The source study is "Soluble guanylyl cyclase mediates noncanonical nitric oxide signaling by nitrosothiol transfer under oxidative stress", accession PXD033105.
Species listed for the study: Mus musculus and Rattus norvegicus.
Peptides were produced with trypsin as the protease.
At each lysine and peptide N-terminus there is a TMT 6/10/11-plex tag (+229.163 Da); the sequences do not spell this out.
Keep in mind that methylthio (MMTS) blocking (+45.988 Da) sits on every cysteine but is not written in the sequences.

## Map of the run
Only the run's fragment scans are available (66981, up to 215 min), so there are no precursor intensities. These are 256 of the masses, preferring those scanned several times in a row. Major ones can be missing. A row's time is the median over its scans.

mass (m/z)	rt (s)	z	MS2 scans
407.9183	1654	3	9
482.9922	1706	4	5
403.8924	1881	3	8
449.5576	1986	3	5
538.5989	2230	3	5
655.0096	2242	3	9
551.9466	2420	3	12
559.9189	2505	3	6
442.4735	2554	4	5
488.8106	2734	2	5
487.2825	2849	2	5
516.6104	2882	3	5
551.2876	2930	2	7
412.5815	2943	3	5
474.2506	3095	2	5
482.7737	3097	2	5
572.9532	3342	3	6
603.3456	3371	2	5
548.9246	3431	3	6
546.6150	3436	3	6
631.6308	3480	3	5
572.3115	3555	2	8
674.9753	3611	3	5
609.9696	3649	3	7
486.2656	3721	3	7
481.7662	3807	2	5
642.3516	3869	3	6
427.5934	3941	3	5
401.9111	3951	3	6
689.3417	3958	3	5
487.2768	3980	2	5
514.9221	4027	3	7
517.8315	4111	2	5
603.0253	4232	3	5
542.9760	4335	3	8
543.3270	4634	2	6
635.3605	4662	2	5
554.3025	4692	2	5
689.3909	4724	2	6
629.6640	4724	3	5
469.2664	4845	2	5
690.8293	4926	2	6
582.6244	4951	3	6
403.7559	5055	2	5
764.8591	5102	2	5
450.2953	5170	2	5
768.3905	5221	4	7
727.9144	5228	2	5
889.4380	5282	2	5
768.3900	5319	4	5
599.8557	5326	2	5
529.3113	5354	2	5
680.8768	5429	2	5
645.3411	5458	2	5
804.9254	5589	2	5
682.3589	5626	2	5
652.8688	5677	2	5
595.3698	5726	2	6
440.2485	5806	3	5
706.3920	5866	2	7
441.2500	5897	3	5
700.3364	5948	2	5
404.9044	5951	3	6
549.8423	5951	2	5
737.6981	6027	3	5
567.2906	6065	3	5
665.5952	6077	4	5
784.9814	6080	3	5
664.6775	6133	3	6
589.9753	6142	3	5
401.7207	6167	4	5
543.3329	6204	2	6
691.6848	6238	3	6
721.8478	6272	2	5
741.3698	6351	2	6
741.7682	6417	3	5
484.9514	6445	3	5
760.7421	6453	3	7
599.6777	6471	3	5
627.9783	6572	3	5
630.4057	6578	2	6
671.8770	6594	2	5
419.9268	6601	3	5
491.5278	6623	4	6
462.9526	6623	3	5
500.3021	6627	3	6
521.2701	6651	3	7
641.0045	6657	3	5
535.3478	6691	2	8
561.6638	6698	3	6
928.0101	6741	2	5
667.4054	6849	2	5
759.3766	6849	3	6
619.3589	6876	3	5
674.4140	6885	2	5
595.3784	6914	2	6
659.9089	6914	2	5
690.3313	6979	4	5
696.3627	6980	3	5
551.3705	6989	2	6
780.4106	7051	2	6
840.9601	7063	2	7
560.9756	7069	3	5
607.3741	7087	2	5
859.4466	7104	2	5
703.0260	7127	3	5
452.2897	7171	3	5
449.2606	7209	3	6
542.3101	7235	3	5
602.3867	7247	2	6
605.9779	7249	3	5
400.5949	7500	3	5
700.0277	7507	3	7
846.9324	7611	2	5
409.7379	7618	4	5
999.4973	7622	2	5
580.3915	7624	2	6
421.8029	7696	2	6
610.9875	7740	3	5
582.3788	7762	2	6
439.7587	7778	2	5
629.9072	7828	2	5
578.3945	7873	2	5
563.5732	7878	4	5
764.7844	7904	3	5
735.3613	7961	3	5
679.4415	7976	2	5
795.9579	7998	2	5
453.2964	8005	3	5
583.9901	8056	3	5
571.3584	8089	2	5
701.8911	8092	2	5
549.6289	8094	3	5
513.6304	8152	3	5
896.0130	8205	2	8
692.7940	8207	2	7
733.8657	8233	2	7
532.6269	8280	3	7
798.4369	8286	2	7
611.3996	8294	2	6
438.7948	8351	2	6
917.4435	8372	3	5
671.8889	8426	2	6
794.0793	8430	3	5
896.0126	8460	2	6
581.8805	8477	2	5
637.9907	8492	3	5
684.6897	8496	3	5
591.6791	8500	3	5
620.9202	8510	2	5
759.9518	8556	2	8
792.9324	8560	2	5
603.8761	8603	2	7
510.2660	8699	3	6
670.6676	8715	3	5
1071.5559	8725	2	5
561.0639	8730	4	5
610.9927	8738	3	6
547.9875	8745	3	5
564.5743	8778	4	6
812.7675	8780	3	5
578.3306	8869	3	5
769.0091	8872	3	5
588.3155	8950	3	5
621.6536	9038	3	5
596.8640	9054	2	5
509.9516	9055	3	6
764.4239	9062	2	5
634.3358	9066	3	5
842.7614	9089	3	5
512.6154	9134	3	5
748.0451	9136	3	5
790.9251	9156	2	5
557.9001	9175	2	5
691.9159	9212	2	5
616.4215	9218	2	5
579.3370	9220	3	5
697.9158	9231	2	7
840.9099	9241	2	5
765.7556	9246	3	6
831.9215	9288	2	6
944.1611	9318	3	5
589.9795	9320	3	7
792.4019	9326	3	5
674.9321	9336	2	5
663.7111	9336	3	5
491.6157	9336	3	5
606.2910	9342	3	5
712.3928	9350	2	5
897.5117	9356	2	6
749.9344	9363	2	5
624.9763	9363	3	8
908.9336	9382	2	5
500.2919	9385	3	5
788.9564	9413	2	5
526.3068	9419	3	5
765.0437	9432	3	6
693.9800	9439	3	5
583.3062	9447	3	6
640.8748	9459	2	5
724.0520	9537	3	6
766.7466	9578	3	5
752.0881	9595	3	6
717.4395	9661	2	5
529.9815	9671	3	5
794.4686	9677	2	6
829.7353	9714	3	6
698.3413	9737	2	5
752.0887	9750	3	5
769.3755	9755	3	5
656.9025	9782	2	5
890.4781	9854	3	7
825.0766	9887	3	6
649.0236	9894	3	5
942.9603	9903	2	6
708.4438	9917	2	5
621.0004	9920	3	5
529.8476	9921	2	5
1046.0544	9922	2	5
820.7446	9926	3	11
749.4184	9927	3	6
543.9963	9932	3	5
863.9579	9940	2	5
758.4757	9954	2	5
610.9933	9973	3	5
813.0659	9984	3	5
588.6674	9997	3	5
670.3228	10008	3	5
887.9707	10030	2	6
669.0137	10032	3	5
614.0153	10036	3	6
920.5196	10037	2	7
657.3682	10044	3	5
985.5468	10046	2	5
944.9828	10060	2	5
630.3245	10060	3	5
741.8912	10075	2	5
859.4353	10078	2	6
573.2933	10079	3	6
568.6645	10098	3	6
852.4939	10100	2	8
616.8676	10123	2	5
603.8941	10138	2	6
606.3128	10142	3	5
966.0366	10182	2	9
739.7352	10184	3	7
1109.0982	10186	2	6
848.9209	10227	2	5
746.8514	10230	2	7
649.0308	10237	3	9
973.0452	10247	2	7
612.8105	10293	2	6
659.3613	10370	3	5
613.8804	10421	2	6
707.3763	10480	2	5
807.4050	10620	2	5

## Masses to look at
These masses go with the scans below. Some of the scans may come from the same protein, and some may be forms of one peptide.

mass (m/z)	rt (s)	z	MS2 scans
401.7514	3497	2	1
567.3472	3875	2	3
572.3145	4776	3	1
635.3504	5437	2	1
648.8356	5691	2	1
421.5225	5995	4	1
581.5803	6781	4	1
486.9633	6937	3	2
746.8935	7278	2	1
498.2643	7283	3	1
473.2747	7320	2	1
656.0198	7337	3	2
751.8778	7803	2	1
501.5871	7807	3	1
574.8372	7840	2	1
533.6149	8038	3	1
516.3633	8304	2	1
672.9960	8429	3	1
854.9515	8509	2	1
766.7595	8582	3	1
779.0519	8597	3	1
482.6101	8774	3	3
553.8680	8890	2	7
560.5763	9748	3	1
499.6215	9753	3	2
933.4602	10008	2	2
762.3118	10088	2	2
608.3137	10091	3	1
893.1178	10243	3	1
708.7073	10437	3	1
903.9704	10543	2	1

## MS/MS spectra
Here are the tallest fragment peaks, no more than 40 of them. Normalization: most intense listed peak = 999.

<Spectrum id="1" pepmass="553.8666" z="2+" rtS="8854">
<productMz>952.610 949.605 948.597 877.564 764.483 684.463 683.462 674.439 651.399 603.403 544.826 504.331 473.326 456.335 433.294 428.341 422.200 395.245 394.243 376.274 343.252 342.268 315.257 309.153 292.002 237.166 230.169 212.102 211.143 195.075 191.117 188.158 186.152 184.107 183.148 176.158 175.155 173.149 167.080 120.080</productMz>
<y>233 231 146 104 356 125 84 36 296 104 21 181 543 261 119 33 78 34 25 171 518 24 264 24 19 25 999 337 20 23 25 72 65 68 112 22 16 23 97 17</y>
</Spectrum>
Fragment ions: none made
Match: unassigned

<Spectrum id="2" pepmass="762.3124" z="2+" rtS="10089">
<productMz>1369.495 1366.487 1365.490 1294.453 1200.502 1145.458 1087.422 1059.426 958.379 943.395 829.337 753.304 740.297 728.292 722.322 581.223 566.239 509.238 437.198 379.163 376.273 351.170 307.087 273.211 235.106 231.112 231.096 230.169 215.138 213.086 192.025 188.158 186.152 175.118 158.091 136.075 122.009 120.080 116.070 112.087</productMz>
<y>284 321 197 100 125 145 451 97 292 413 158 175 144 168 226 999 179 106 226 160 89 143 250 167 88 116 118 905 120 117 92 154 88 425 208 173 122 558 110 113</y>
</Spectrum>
Fragment ions:
175.12: y1 +R
437.20: y3 +IC
566.24: y4 +E
943.40: y7 +FTE
1145.46: y9 +SD
379.16: b1 +C
581.22: b3 +SD
728.29: b4 +F
829.34: b5 +T
958.38: b6 +E
1087.42: b7 +E
1200.50: b8 +I
158.09: y1-NH3
307.09: y2-NH3
351.17: a1
1059.43: a7
753.30: p-H2O++
213.09: int. TE-H2O
231.10: int. TE
112.09: Imm-R-NH3
120.08: Imm-F
230.17: cleaved tag
Match: CSDFTEEICR, 99%
Protein: Isocitrate dehydrogenase [NAD] subunit alpha, mitochondrial (Idh3a, Q99NA5, Rattus norvegicus)

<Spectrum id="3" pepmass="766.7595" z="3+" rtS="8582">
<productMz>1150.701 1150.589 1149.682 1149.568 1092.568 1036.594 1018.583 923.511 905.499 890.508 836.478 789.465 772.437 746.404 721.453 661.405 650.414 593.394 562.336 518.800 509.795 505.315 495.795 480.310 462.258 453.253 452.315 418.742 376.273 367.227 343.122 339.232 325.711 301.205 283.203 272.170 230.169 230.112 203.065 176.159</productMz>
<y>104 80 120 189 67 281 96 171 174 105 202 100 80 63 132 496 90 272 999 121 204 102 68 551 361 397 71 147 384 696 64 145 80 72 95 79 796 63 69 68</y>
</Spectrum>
Fragment ions:
376.27: y1 +K
505.32: y2 +E
562.34: y3 +G
661.41: y4 +V
789.47: y5 +Q
890.51: y6 +T
1092.57: y8 +SD
367.23: b1 +H
480.31: b2 +L
593.39: b3 +I
650.41: b4 +G
325.71: b4++
721.45: b5 +A
836.48: b6 +D
418.74: b6++
923.51: b7 +S
462.26: b7++
1036.59: b8 +L
518.80: b8++
1149.68: b9 +I
772.44: y5-NH3
905.50: b7-H2O
453.25: b7-H2O++
1018.58: b8-H2O
509.80: b8-H2O++
746.40: b13-H2O++
339.23: a1
452.32: a2
203.07: int. DS
230.11: int. TQ
230.17: cleaved tag
Match: HLIGADSLIGSDTQVGEK, 99%
Protein: Translation initiation factor eIF2B subunit gamma (Eif2b3, P70541, Rattus norvegicus)

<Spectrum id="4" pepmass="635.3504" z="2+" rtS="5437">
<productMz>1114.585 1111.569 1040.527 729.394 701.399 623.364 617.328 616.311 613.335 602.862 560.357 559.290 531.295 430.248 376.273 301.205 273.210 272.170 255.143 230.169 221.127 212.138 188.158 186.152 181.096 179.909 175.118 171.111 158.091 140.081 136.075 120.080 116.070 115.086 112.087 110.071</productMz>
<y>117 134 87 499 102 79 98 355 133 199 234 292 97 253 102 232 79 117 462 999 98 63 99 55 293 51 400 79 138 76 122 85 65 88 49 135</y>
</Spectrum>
Fragment ions:
175.12: y1 +R
272.17: y2 +P
301.21: b1 +A
430.25: b2 +E
559.29: b3 +E
616.31: b4 +G
729.39: b5 +L
158.09: y1-NH3
255.14: y2-NH3
273.21: a1
531.30: a3
701.40: a5
171.11: int. GL
112.09: Imm-R-NH3
230.17: cleaved tag
Match: AEEGLPTAPR, 99%
Protein: UPF0688 protein C1orf174 homolog (Q5M951, Rattus norvegicus)

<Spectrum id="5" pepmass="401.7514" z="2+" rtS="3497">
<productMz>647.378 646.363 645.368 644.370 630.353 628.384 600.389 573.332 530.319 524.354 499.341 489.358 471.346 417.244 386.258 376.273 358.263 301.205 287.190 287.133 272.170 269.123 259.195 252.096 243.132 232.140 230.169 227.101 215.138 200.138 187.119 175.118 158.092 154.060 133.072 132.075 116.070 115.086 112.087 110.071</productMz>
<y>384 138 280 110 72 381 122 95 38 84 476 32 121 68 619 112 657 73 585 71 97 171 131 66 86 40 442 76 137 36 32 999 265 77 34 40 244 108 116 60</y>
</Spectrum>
Fragment ions: none made
Match: no confident match

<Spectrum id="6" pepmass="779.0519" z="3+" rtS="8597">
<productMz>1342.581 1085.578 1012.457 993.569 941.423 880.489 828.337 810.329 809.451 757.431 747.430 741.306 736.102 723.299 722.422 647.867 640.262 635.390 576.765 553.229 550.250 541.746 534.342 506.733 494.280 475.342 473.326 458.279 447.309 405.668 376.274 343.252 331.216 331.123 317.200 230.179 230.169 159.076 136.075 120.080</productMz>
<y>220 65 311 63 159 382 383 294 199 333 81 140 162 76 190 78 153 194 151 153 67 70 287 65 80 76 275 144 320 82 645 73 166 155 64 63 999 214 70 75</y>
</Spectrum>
Fragment ions:
376.27: y1 +K
447.31: y2 +A
534.34: y3 +S
635.39: y4 +T
722.42: y5 +S
809.45: y6 +S
880.49: y7 +A
993.57: y8 +I
317.20: b1 +S
553.23: b3 +CS
640.26: b4 +S
741.31: b5 +T
828.34: b6 +S
941.42: b7 +L
1012.46: b8 +A
1342.58: b12
723.30: b5-H2O
810.33: b6-H2O
159.08: int. AS
331.12: int. SAGD
230.17: cleaved tag
Match: SCSSTSLASAGDIASSTSAK, 99%
Protein: UPF0688 protein C1orf174 homolog (Q5M951, Rattus norvegicus)

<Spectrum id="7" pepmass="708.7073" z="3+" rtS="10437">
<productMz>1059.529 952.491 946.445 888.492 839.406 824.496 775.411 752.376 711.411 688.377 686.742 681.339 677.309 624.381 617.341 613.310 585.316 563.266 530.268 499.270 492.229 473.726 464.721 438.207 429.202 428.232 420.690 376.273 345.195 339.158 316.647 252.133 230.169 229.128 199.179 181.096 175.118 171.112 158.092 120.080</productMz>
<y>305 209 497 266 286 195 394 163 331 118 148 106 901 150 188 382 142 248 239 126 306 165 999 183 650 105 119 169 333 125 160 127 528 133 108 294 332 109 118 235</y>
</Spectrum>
Fragment ions:
175.12: y1 +R
681.34: y5
752.38: y6 +A
839.41: y7 +S
952.49: y8 +L
345.20: b1 +D
492.23: b2 +M(+15.99)
563.27: b3 +A
677.31: b4 +N
946.45: b7 +PTA
1059.53: b8 +L
158.09: y1-NH3
428.23: b2-CH4SO
499.27: b3-CH4SO
613.31: b4-CH4SO
230.17: cleaved tag
Match: DM(+15.99)ANPTALLLSAVM(+31.99)MLR, 50% or DM(+15.99)ANPTALLLSAVMM(+31.99)LR, 35%
Same sequence; the site is what is uncertain.
Protein: Isocitrate dehydrogenase [NAD] subunit alpha, mitochondrial (Idh3a, Q99NA5, Rattus norvegicus)

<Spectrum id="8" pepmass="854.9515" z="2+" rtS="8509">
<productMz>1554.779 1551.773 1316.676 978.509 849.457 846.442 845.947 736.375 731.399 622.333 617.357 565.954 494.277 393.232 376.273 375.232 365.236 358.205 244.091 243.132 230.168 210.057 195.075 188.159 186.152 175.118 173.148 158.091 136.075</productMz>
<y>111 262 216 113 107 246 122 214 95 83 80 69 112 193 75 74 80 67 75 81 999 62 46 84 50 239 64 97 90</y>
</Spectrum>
Fragment ions:
175.12: y1 +R
375.23: y3 +LS
617.36: y5 +LE
731.40: y6 +N
1316.68: y12
393.23: b1 +Y
494.28: b2 +T
622.33: b3 +Q
736.38: b5 +GG
849.46: b6 +L
978.51: b7 +E
158.09: y1-NH3
358.21: y3-NH3
365.24: a1
845.95: p-H2O++
846.44: p-NH3++
243.13: int. LE
244.09: int. EN
136.08: Imm-Y
230.17: cleaved tag
Match: YTQGGLENLELSR, 99%
Protein: ER membrane protein complex subunit 2 (Emc2, B0BNG0, Rattus norvegicus)

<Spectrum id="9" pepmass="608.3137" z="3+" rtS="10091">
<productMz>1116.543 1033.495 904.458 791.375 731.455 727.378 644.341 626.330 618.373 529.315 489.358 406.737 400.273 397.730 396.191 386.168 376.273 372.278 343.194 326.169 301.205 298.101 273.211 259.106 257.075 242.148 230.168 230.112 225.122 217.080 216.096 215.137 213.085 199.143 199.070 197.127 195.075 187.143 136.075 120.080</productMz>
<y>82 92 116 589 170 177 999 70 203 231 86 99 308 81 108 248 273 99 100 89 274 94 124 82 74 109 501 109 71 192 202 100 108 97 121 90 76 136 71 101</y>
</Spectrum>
Fragment ions:
301.21: b1 +A
400.27: b2 +V
529.32: b3 +E
644.34: b4 +D
791.38: b5 +M(+15.99)
904.46: b6 +L
1033.50: b7 +E
216.10: y2-H2O
217.08: y2-NH3
626.33: b4-H2O
727.38: b5-CH4SO
1116.54: b8-H2O
273.21: a1
372.28: a2
187.14: int. TL-CO
197.13: int. TL-H2O
215.14: int. TL
230.11: int. TQ
242.15: int. LQ
343.19: int. TLQ
230.17: cleaved tag
Match: AVEDM(+15.99)LETLQITQS, 99%
Protein: ER membrane protein complex subunit 2 (Emc2, B0BNG0, Rattus norvegicus)

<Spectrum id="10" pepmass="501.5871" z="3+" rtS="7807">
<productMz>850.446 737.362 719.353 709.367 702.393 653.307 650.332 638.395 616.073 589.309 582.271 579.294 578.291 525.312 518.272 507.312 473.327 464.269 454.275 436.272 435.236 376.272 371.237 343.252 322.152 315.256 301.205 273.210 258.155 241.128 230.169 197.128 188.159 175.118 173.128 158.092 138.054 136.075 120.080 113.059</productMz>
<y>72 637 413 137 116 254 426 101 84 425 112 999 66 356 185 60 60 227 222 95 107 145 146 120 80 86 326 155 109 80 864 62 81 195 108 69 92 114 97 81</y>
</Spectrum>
Fragment ions:
175.12: y1 +R
322.15: y2 +M(+15.99)
435.24: y3 +L
582.27: y4 +M(+15.99)
653.31: y5 +A
301.21: b1 +A
464.27: b2 +Y
579.29: b3 +D
650.33: b4 +A
737.36: b5 +S
850.45: b6 +L
158.09: y1-NH3
258.16: y2-CH4SO
371.24: y3-CH4SO
518.27: y4-CH4SO
589.31: y5-CH4SO
702.39: y6-CH4SO
719.35: b5-H2O
273.21: a1
436.27: a2
709.37: a5
136.08: Imm-Y
230.17: cleaved tag
Match: AYDASLAM(+15.99)LM(+15.99)R, 99%
Protein: Translation initiation factor eIF2B subunit gamma (Eif2b3, P70541, Rattus norvegicus)

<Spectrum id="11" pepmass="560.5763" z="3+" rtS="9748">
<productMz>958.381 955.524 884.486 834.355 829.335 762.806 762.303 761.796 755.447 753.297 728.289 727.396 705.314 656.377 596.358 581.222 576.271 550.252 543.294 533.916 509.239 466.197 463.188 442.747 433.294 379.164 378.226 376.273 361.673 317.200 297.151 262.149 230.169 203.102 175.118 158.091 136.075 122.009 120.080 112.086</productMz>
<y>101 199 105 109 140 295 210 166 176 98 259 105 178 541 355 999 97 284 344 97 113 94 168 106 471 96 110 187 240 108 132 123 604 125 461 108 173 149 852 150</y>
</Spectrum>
Compared with scan 2, this peptide measures about 156.10 Da heavier. The peaks in common include that scan's b1, b3, b4, b5, b6 and y1.
Fragment ions:
175.12: y1 +R
297.15: y4++ +ICR
361.67: y5++ +E
550.25: y8++ +FTE
379.16: b1 +C
466.20: b2 +S
581.22: b3 +D
728.29: b4 +F
829.34: b5 +T
958.38: b6 +E
753.30: b10++
158.09: y1-NH3
463.19: y3-NH3
576.27: y4-NH3
705.31: y5-NH3
834.36: y6-NH3
112.09: Imm-R-NH3
120.08: Imm-F
230.17: cleaved tag
Match: CSDFTEEICRR, 99%
Protein: Isocitrate dehydrogenase [NAD] subunit alpha, mitochondrial (Idh3a, Q99NA5, Rattus norvegicus)
Likely co-fragmented peptide: SPELVEAMYGK, 3+, precursor 561.31. Ions: y1 376.27, y2 433.29, b3 543.29, y3 596.36, b4 656.38, y4 727.40, b5 755.45, b6 884.49, b7 955.52

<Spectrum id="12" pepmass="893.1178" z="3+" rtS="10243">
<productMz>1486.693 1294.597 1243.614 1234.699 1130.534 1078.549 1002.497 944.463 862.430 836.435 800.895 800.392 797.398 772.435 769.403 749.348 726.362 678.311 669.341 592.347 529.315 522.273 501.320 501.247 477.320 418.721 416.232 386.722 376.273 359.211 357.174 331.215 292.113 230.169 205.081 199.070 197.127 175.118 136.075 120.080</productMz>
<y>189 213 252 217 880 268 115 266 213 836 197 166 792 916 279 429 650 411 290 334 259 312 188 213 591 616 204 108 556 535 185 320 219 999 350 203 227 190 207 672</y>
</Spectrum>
Fragment ions:
376.27: y1 +K
477.32: y2 +T
592.35: y3 +D
836.44: y5 +PM(+15.99)
418.72: y5++
1078.55: y7 +EL
359.21: b1 +E
522.27: b2 +Y
669.34: b3 +F
726.36: b4 +G
797.40: b5 +A
944.46: b6 +F
1130.53: b8 +GE
1243.61: b9 +I
1486.69: b11 +EN
772.44: y5-CH4SO
386.72: y5-CH4SO++
331.22: a1
769.40: a5
357.17: int. IEN
120.08: Imm-F
136.08: Imm-Y
230.17: cleaved tag
Match: EYFGAFGEIENIELPM(+15.99)DTK, 99%
Protein: Heterogeneous nuclear ribonucleoprotein D-like (Hnrnpdl, Q3SWU3, Rattus norvegicus)

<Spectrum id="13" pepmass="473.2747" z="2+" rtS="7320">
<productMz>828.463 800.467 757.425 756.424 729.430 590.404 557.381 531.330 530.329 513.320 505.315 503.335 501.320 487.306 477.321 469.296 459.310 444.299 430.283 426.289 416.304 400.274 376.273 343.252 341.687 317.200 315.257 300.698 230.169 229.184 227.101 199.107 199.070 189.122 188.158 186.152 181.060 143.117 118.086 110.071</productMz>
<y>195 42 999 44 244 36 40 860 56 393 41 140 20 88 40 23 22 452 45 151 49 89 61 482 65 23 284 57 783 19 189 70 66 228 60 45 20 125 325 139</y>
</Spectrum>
Fragment ions:
118.09: y1 +V
189.12: y2 +A
343.25: b1 +I
444.30: b2 +T
531.33: b3 +S
757.43: b5 +PE
828.46: b6 +A
426.29: b2-H2O
513.32: b3-H2O
315.26: a1
416.30: a2
503.34: a3
729.43: a5
800.47: a6
199.11: int. PE-CO
227.10: int. PE
230.17: cleaved tag
Match: ITSPEAV, 99%
Protein: Large ribosomal subunit protein bL9m (Mrpl9, Q641X9, Rattus norvegicus)

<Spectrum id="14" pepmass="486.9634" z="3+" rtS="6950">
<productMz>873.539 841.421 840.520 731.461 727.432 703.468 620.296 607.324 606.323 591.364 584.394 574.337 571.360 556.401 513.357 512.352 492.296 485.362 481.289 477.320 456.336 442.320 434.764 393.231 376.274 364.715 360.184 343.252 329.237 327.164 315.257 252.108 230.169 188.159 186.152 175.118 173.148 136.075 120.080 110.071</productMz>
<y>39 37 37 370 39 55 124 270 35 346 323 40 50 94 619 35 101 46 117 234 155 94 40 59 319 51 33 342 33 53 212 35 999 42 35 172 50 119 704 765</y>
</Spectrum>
Fragment ions:
376.27: y1 +K
477.32: y2 +T
591.36: y3 +N
364.72: y4++ +H
343.25: b1 +L
456.34: b2 +L
513.36: b3 +G
584.39: b4 +A
731.46: b5 +F
434.76: b6++ +H
574.34: y3-NH3
315.26: a1
485.36: a3
556.40: a4
703.47: a5
481.29: p-NH3+++
252.11: int. HN
110.07: Imm-H
120.08: Imm-F
230.17: cleaved tag
Match: LLGAFHNTK, 99%
Protein: Isocitrate dehydrogenase [NAD] subunit alpha, mitochondrial (Idh3a, Q99NA5, Rattus norvegicus)

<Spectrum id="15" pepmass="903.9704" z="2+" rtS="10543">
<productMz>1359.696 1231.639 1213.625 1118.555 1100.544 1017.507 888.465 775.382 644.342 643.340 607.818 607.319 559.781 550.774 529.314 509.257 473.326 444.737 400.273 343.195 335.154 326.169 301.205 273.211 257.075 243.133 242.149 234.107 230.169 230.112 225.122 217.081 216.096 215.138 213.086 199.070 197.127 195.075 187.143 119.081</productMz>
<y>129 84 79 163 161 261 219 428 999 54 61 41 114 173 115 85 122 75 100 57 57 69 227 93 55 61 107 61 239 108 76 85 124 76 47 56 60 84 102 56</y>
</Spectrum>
Against scan 9, the neutral mass is about 15.99 Da lighter. The peaks in common include scan 9's b1, b2, b3 and b4. Moved by the same mass: that scan's b5 to 775.38, b6 to 888.47, b7 to 1017.51.
Fragment ions:
234.11: y2 +QS
335.15: y3 +T
301.21: b1 +A
400.27: b2 +V
529.31: b3 +E
644.34: b4 +D
775.38: b5 +M
888.47: b6 +L
1017.51: b7 +E
1118.56: b8 +T
1231.64: b9 +L
1359.70: b10 +Q
216.10: y2-H2O
217.08: y2-NH3
1100.54: b8-H2O
1213.63: b9-H2O
273.21: a1
187.14: int. TL-CO
197.13: int. TL-H2O
215.14: int. TL
225.12: int. LE-H2O
230.11: int. TQ
242.15: int. LQ
243.13: int. LE
343.20: int. TLQ
230.17: cleaved tag
Match: AVEDMLETLQITQS, 99%
Protein: ER membrane protein complex subunit 2 (Emc2, B0BNG0, Rattus norvegicus)

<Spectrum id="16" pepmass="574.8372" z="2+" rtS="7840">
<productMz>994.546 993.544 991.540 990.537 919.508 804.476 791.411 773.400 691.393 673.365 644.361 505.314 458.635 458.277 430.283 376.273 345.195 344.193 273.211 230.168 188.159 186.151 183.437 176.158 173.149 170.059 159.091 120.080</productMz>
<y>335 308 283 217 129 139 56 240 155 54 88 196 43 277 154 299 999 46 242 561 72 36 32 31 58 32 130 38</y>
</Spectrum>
Fragment ions:
376.27: y1 +K
691.39: y5
804.48: y6 +L
345.20: b1 +D
458.28: b2 +L
773.40: b6
430.28: a2
230.17: cleaved tag
Match: DLGGNSK, 80% or other, 20%
Protein: Isocitrate dehydrogenase [NAD] subunit alpha, mitochondrial (Idh3a, Q99NA5, Rattus norvegicus), if the peptide is right

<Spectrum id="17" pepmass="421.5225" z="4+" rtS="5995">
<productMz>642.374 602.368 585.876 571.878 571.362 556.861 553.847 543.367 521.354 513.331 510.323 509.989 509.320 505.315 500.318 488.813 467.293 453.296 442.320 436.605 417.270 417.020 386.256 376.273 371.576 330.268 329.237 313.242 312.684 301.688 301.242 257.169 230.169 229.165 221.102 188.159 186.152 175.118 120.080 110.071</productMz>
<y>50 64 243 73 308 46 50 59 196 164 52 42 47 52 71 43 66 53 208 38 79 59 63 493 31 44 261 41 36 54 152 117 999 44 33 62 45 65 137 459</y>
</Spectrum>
Fragment ions:
376.27: y1 +K
513.33: y2 +H
257.17: y2++
642.37: y3 +E
500.32: y4++ +K
556.86: y5++ +L
371.58: y5+++
329.24: b1 +V
442.32: b2 +L
571.36: b3 +E
521.35: b5++ +LK
585.88: b6++ +E
436.61: b7+++ +H
312.68: y3-H2O++
301.24: a1
543.37: a3
417.02: p-H2O++++
417.27: p-NH3++++
110.07: Imm-H
230.17: cleaved tag
Match: VLELKEHK, 99%
Protein: Heterogeneous nuclear ribonucleoprotein D-like (Hnrnpdl, Q3SWU3, Rattus norvegicus)

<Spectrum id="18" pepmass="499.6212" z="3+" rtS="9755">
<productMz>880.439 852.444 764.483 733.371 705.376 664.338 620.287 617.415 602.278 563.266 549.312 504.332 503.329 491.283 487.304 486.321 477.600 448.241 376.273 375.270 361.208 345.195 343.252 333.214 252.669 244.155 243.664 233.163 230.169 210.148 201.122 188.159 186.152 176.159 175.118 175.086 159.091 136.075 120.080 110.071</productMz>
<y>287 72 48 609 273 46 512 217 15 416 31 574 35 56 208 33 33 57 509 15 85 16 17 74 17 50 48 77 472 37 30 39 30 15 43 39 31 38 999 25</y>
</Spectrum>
Fragment ions:
376.27: y1 +K
504.33: y2 +Q
252.67: y2++
617.42: y3 +L
764.48: y4 +F
361.21: b1 +M
448.24: b2 +S
563.27: b3 +D
620.29: b4 +G
733.37: b5 +L
880.44: b6 +F
486.32: y2-H2O
487.30: y2-NH3
244.16: y2-NH3++
602.28: b4-H2O
333.21: a1
705.38: a5
852.44: a6
120.08: Imm-F
230.17: cleaved tag
Match: MSDGLFLQK, 99%
Protein: Isocitrate dehydrogenase [NAD] subunit alpha, mitochondrial (Idh3a, Q99NA5, Rattus norvegicus)

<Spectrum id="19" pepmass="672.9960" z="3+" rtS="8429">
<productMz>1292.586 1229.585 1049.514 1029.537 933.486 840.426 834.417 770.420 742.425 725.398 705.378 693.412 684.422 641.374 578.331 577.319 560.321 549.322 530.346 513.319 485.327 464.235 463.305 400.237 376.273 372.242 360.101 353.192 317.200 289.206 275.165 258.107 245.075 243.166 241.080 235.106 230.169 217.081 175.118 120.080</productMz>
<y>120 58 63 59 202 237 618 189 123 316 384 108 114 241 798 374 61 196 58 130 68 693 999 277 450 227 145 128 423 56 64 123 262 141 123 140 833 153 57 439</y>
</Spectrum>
Fragment ions:
376.27: y1 +K
463.31: y2 +S
578.33: y3 +D
725.40: y4 +F
840.43: y5 +D
317.20: b1 +S
464.24: b2 +M(+15.99)
577.32: b3 +I
705.38: b4 +Q
834.42: b5 +E
933.49: b6 +V
1292.59: b9 +DED
560.32: y3-H2O
400.24: b2-CH4SO
513.32: b3-CH4SO
641.37: b4-CH4SO
770.42: b5-CH4SO
289.21: a1
549.32: a3
217.08: int. DE-CO
245.08: int. DE
258.11: int. QE
360.10: int. DED
120.08: Imm-F
230.17: cleaved tag
Match: SM(+15.99)IQEVDEDFDSK, 99%
Protein: EF-hand domain-containing protein D2 (Efhd2, Q4FZY0, Rattus norvegicus)

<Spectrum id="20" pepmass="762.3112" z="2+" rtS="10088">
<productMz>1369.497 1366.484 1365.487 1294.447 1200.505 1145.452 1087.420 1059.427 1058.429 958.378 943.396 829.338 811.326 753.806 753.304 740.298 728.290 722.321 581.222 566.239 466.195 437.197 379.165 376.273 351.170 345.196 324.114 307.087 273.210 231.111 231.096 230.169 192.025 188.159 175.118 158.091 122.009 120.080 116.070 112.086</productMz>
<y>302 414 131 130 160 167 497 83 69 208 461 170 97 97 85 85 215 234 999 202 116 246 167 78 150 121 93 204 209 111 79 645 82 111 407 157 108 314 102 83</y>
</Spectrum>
The same precursor as scan 2 and at about the same time. The peaks in common include that scan's b6, b7, b8, y1, y3, y4, y7 and y9.
Fragment ions:
175.12: y1 +R
324.11: y2 +C
437.20: y3 +I
566.24: y4 +E
943.40: y7 +FTE
1058.43: y8 +D
1145.45: y9 +S
379.17: b1 +C
466.20: b2 +S
581.22: b3 +D
728.29: b4 +F
829.34: b5 +T
958.38: b6 +E
1087.42: b7 +E
1200.51: b8 +I
158.09: y1-NH3
307.09: y2-NH3
811.33: b5-H2O
351.17: a1
1059.43: a7
753.30: p-H2O++
231.10: int. TE
112.09: Imm-R-NH3
120.08: Imm-F
230.17: cleaved tag
753.81: p-H2O++ iso1
Match: CSDFTEEICR, 99%
Protein: Isocitrate dehydrogenase [NAD] subunit alpha, mitochondrial (Idh3a, Q99NA5, Rattus norvegicus)

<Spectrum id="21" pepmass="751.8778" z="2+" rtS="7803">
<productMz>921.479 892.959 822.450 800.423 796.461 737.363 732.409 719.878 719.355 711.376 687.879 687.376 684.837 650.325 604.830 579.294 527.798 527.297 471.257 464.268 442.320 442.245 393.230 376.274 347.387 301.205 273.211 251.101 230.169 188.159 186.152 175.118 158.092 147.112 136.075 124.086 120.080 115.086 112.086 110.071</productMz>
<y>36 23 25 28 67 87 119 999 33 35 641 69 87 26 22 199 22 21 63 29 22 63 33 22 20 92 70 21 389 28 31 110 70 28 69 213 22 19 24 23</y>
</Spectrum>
Same neutral mass as scan 10, at another charge and at about the same time. Recurring here: scan 10's b1, b2, b3, b4, b5 and y1.
Fragment ions:
175.12: y1 +R
301.21: b1 +A
464.27: b2 +Y
579.29: b3 +D
650.33: b4 +A
737.36: b5 +S
921.48: b7 +LA
158.09: y1-NH3
719.36: b5-H2O
273.21: a1
719.88: p-CH4SO++
112.09: Imm-R-NH3
136.08: Imm-Y
230.17: cleaved tag
Match: AYDASLAM(+15.99)LM(+15.99)R, 99%
Protein: Translation initiation factor eIF2B subunit gamma (Eif2b3, P70541, Rattus norvegicus)

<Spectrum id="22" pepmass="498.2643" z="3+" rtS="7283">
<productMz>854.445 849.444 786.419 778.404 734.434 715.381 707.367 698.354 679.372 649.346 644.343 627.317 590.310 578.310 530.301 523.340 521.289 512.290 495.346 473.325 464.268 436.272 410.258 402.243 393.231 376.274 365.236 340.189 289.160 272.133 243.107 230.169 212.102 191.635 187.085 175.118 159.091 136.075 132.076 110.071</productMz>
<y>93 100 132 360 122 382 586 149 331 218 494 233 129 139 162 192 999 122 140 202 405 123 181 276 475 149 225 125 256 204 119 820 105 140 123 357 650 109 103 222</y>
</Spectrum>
Fragment ions:
175.12: y1 +R
289.16: y2 +N
402.24: y3 +I
530.30: y4 +Q
644.34: y5 +N
715.38: y6 +A
786.42: y7 +A
393.23: b1 +Y
464.27: b2 +A
521.29: b3 +G
707.37: b4 +W
778.40: b5 +A
849.44: b6 +A
272.13: y2-NH3
512.29: y4-H2O
627.32: y5-NH3
698.35: y6-NH3
365.24: a1
436.27: a2
679.37: a4
243.11: int. NQ
136.08: Imm-Y
159.09: Imm-W
230.17: cleaved tag
Match: YAGWAANQINR, 99%
Protein: ER membrane protein complex subunit 2 (Emc2, B0BNG0, Rattus norvegicus)

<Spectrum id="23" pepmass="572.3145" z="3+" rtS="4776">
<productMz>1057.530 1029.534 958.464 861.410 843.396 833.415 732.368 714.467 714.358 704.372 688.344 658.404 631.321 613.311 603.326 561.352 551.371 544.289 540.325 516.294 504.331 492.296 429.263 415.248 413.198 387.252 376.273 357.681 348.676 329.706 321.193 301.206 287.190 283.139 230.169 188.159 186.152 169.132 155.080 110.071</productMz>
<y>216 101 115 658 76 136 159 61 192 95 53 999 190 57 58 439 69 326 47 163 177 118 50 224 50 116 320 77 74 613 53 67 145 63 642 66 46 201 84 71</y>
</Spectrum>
Fragment ions:
376.27: y1 +K
504.33: y2 +Q
561.35: y3 +G
658.40: y4 +P
329.71: y4++
287.19: b1 +G
415.25: b2 +Q
544.29: b3 +E
631.32: b4 +S
732.37: b5 +T
861.41: b6 +E
958.46: b7 +P
1057.53: b8 +V
321.19: y4-NH3++
613.31: b4-H2O
714.36: b5-H2O
843.40: b6-H2O
387.25: a2
516.29: a3
603.33: a4
704.37: a5
833.42: a6
1029.53: a8
155.08: int. PG
283.14: int. PGQ
230.17: cleaved tag
Match: GQESTEPVPGQK, 99%
Protein: Translation initiation factor eIF2B subunit gamma (Eif2b3, P70541, Rattus norvegicus)

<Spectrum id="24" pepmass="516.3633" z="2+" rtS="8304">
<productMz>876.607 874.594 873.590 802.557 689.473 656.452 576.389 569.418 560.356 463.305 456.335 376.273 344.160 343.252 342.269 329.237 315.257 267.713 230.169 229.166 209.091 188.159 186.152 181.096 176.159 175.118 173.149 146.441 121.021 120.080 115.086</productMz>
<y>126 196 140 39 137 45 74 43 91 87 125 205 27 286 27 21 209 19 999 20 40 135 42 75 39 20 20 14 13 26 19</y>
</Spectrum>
Fragment ions: none made
Match: unidentified

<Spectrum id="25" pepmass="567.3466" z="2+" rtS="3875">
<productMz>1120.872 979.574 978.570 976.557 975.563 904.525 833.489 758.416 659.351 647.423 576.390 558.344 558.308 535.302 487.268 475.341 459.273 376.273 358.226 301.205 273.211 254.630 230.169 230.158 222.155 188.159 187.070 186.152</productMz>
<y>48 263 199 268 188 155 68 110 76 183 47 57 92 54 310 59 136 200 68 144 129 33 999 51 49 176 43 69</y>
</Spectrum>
Fragment ions:
376.27: y1 +K
475.34: y2 +V
576.39: y3 +T
647.42: y4 +A
833.49: y6 +GE
301.21: b1 +A
358.23: b2 +G
487.27: b3 +E
558.31: b4 +A
659.35: b5 +T
758.42: b6 +V
273.21: a1
459.27: a3
558.34: p-H2O++
230.17: cleaved tag
Match: AGEATVK, 99%
Protein: Large ribosomal subunit protein bL9m (Mrpl9, Q641X9, Rattus norvegicus)

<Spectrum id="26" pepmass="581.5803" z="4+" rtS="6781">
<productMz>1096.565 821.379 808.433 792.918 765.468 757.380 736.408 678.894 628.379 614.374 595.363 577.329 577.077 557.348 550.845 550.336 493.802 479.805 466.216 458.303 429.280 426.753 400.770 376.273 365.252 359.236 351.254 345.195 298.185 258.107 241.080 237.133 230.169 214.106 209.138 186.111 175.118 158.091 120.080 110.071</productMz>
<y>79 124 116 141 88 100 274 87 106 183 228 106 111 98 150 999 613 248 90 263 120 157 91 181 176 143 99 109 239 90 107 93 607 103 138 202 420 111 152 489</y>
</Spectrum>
Fragment ions:
175.12: y1 +R
359.24: y3 +LA
458.30: y4 +V
595.36: y5 +H
298.19: y5++
765.47: y7 +GL
426.75: y8++ +S
1096.57: y10 +ED
365.25: b3++ +KAA
400.77: b4++ +A
429.28: b5++ +G
493.80: b6++ +E
614.37: b8++ +LQ
678.89: b9++ +E
736.41: b10++ +D
808.43: b12++ +SG
158.09: y1-NH3
577.08: p-H2O++++
577.33: p-NH3++++
209.14: int. HV-CO
237.13: int. HV
258.11: int. QE
110.07: Imm-H
230.17: cleaved tag
Match: KAAAGELQEDSGLHVLAR, 99%
Protein: EF-hand domain-containing protein D2 (Efhd2, Q4FZY0, Rattus norvegicus)

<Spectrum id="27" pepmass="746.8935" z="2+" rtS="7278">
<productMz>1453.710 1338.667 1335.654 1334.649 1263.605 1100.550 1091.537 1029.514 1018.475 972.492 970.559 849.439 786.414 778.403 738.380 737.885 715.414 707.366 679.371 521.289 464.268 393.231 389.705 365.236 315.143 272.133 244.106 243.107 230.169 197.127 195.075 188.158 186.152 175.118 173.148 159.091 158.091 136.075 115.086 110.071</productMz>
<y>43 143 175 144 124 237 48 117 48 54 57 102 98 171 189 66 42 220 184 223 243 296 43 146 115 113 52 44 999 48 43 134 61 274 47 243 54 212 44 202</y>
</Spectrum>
The same neutral mass as scan 22, in a different charge state and at about the same time. Recurring here: that scan's b1, b2, b3, b4, b5, b6, y1 and y7.
Fragment ions:
175.12: y1 +R
786.41: y7
972.49: y8 +W
1029.51: y9 +G
1100.55: y10 +A
393.23: b1 +Y
464.27: b2 +A
521.29: b3 +G
707.37: b4 +W
778.40: b5 +A
849.44: b6 +A
1091.54: b8 +NQ
158.09: y1-NH3
272.13: y2-NH3
365.24: a1
679.37: a4
737.89: p-H2O++
738.38: p-NH3++
243.11: int. NQ
244.11: int. GW
315.14: int. AGW
136.08: Imm-Y
159.09: Imm-W
230.17: cleaved tag
Match: YAGWAANQINR, 99%
Protein: ER membrane protein complex subunit 2 (Emc2, B0BNG0, Rattus norvegicus)

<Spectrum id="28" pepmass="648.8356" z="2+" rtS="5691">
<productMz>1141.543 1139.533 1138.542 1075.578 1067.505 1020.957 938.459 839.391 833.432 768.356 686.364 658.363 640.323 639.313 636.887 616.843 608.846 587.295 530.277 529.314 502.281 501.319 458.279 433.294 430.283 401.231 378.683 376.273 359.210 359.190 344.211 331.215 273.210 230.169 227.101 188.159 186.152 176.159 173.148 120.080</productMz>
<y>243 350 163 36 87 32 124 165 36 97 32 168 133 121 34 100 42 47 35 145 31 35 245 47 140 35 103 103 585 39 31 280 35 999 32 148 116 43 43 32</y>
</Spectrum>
Fragment ions:
376.27: y1 +K
639.31: y3 +NC
768.36: y4 +E
839.39: y5 +A
938.46: y6 +V
359.21: b1 +E
458.28: b2 +V
529.31: b3 +A
658.36: b4 +E
331.22: a1
430.28: a2
501.32: a3
640.32: p-NH3++
230.17: cleaved tag
Match: EVAENCK, 99%
Protein: Isocitrate dehydrogenase [NAD] subunit alpha, mitochondrial (Idh3a, Q99NA5, Rattus norvegicus)

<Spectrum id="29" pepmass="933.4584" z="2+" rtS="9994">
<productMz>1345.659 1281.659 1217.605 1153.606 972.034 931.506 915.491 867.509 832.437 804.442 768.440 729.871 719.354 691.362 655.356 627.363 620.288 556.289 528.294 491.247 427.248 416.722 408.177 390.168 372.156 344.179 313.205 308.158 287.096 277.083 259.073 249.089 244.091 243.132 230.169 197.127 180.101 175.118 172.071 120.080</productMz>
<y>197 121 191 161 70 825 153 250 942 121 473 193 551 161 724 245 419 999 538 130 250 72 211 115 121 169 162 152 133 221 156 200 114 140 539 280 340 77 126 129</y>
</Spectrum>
Fragment ions:
408.18: y3 +M(+15.99)EI
491.25: b2 +M(+15.99)N
620.29: b3 +E
719.35: b4 +V
832.44: b5 +I
931.51: b6 +V
1217.61: b9 +GND
1345.66: b10 +Q
243.13: y2-H2O
344.18: y3-CH4SO
390.17: y3-H2O
427.25: b2-CH4SO
556.29: b3-CH4SO
655.36: b4-CH4SO
768.44: b5-CH4SO
867.51: b6-CH4SO
1153.61: b9-CH4SO
1281.66: b10-CH4SO
691.36: a4
804.44: a5
287.10: int. GND
230.17: cleaved tag
Match: M(+15.99)NEVIVGNDQLM(+15.99)EI, 99%
Protein: Translation initiation factor eIF2B subunit gamma (Eif2b3, P70541, Rattus norvegicus)

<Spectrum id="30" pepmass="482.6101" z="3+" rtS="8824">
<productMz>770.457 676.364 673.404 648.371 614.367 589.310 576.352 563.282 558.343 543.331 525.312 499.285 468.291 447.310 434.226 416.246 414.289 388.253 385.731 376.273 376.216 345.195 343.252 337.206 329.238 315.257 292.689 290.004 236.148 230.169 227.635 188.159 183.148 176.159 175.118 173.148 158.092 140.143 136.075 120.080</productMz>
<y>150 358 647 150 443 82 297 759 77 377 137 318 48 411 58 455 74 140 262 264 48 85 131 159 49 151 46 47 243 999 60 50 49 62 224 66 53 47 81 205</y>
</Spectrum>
Fragment ions:
376.27: y1 +K
447.31: y2 +A
576.35: y3 +E
673.40: y4 +P
337.21: y4++
770.46: y5 +P
385.73: y5++
416.25: b1 +W
563.28: b2 +M(+15.99)
676.36: b3 +I
558.34: y3-H2O
499.29: b2-CH4SO
388.25: a1
648.37: a3
230.17: cleaved tag
Match: WM(+15.99)IPPEAK, 99%
Protein: Isocitrate dehydrogenase [NAD] subunit alpha, mitochondrial (Idh3a, Q99NA5, Rattus norvegicus)

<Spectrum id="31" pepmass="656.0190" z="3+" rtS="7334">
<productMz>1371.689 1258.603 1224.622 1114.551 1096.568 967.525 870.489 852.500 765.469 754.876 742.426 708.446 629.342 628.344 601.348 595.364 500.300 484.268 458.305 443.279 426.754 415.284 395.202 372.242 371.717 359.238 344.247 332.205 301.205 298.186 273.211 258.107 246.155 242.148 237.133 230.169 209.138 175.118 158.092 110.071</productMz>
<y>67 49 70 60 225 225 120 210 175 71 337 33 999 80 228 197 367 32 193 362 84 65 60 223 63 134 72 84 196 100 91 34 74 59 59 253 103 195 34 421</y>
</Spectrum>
Compared with scan 26, this peptide measures about 357.26 Da lighter. Recurring here: that scan's y1, y3, y4, y5, y5++, y7, y8++ and y10.
Fragment ions:
175.12: y1 +R
246.16: y2 +A
359.24: y3 +L
458.31: y4 +V
595.36: y5 +H
298.19: y5++
708.45: y6 +L
765.47: y7 +G
852.50: y8 +S
426.75: y8++
967.53: y9 +D
484.27: y9++
1096.57: y10 +E
1224.62: y11 +Q
301.21: b1 +A
372.24: b2 +A
443.28: b3 +A
500.30: b4 +G
629.34: b5 +E
742.43: b6 +L
870.49: b7 +Q
1114.55: b9 +ED
1258.60: b11 +SG
1371.69: b12 +L
754.88: b13++ +H
158.09: y1-NH3
273.21: a1
344.25: a2
415.28: a3
601.35: a5
209.14: int. HV-CO
237.13: int. HV
242.15: int. LQ
258.11: int. QE
395.20: int. SGLH
110.07: Imm-H
230.17: cleaved tag
Match: AAAGELQEDSGLHVLAR, 99%
Protein: EF-hand domain-containing protein D2 (Efhd2, Q4FZY0, Rattus norvegicus)

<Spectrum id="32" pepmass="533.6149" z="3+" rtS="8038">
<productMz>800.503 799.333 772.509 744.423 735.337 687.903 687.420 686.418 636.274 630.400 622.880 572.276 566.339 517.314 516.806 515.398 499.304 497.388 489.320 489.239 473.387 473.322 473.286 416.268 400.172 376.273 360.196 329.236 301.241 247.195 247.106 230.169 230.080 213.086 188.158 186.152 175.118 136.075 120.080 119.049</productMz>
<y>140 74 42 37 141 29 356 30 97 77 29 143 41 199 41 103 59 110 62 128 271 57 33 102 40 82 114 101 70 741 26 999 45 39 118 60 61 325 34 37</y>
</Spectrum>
Fragment ions:
175.12: y1 +R
360.20: y3 +AN
489.24: y4 +E
636.27: y5 +M(+15.99)
799.33: y6 +Y
400.17: y6++
329.24: b1 +V
416.27: b2 +S
517.31: b3 +T
630.40: b4 +L
687.42: b5 +G
800.50: b6 +L
572.28: y5-CH4SO
735.34: y6-CH4SO
499.30: b3-H2O
301.24: a1
489.32: a3
772.51: a6
136.08: Imm-Y
230.17: cleaved tag
Match: VSTLGLYM(+15.99)EANR, 99%
Protein: Translation initiation factor eIF2B subunit gamma (Eif2b3, P70541, Rattus norvegicus)

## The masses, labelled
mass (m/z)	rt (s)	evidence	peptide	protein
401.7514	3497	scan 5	unknown	-
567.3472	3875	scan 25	AGEATVK	Mrpl9
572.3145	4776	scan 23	GQESTEPVPGQK	Eif2b3
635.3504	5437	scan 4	AEEGLPTAPR	UPF0688 protein C1orf174 homolog (Q5M951)
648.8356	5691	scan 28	EVAENCK	Idh3a
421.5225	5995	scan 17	VLELKEHK	Hnrnpdl
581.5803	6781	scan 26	KAAAGELQEDSGLHVLAR	Efhd2
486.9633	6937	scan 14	LLGAFHNTK	Idh3a
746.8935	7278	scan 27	YAGWAANQINR	Emc2
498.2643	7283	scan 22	YAGWAANQINR	Emc2
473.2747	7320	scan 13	ITSPEAV	Mrpl9
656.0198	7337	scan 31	AAAGELQEDSGLHVLAR	Efhd2
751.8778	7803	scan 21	AYDASLAM(+15.99)LM(+15.99)R	Eif2b3
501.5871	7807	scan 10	AYDASLAM(+15.99)LM(+15.99)R	Eif2b3
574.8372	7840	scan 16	DLGGNSK (uncertain)	Idh3a, if the peptide is right
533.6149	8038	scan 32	VSTLGLYM(+15.99)EANR	Eif2b3
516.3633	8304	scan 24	unknown	-
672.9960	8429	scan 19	SM(+15.99)IQEVDEDFDSK	Efhd2
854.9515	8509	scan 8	YTQGGLENLELSR	Emc2
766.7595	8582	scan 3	HLIGADSLIGSDTQVGEK	Eif2b3
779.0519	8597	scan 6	SCSSTSLASAGDIASSTSAK	UPF0688 protein C1orf174 homolog (Q5M951)
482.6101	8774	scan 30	WM(+15.99)IPPEAK	Idh3a
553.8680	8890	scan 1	unknown	-
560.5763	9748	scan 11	CSDFTEEICRR	Idh3a
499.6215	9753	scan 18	MSDGLFLQK	Idh3a
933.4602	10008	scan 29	M(+15.99)NEVIVGNDQLM(+15.99)EI	Eif2b3
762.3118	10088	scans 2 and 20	CSDFTEEICR	Idh3a
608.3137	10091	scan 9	AVEDM(+15.99)LETLQITQS	Emc2
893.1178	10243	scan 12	EYFGAFGEIENIELPM(+15.99)DTK	Hnrnpdl
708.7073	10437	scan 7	DM(+15.99)ANPTALLLSAVM(+31.99)MLR (site uncertain)	Idh3a
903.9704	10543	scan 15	AVEDMLETLQITQS	Emc2

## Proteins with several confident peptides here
- Scans 2, 7, 11, 14, 18, 20, 28 and 30: 7 peptides of Isocitrate dehydrogenase [NAD] subunit alpha, mitochondrial (Idh3a, Q99NA5, Rattus norvegicus). These scans cover residues 13-21, 78-85, 206-214, 217-223, 300-316 and 351-361 of its 366 residues. Scan 16 may belong here too.
- Scans 3, 10, 21, 23, 29 and 32: 5 peptides of Translation initiation factor eIF2B subunit gamma (Eif2b3, P70541, Rattus norvegicus). These scans cover residues 123-133, 135-146, 313-324, 350-367 and 439-452 of its 452 residues.
- Scans 4 and 6: 2 peptides of UPF0688 protein C1orf174 homolog (Q5M951, Rattus norvegicus). These scans cover residues 20-39 and 129-138 of its 222 residues.
- Scans 8, 9, 15, 22 and 27: 3 peptides of ER membrane protein complex subunit 2 (Emc2, B0BNG0, Rattus norvegicus). These scans cover residues 200-212, 256-266 and 284-297 of its 297 residues.
- Scans 12 and 17: 2 peptides of Heterogeneous nuclear ribonucleoprotein D-like (Hnrnpdl, Q3SWU3, Rattus norvegicus). These scans cover residues 108-115 and 154-172 of its 322 residues.
- Scans 13 and 25: 2 peptides of Large ribosomal subunit protein bL9m (Mrpl9, Q641X9, Rattus norvegicus). These scans cover residues 156-162 and 256-262 of its 262 residues.
- Scans 19, 26 and 31: 3 peptides of EF-hand domain-containing protein D2 (Efhd2, Q4FZY0, Rattus norvegicus). These scans cover residues 134-146 and 158-175 of its 239 residues.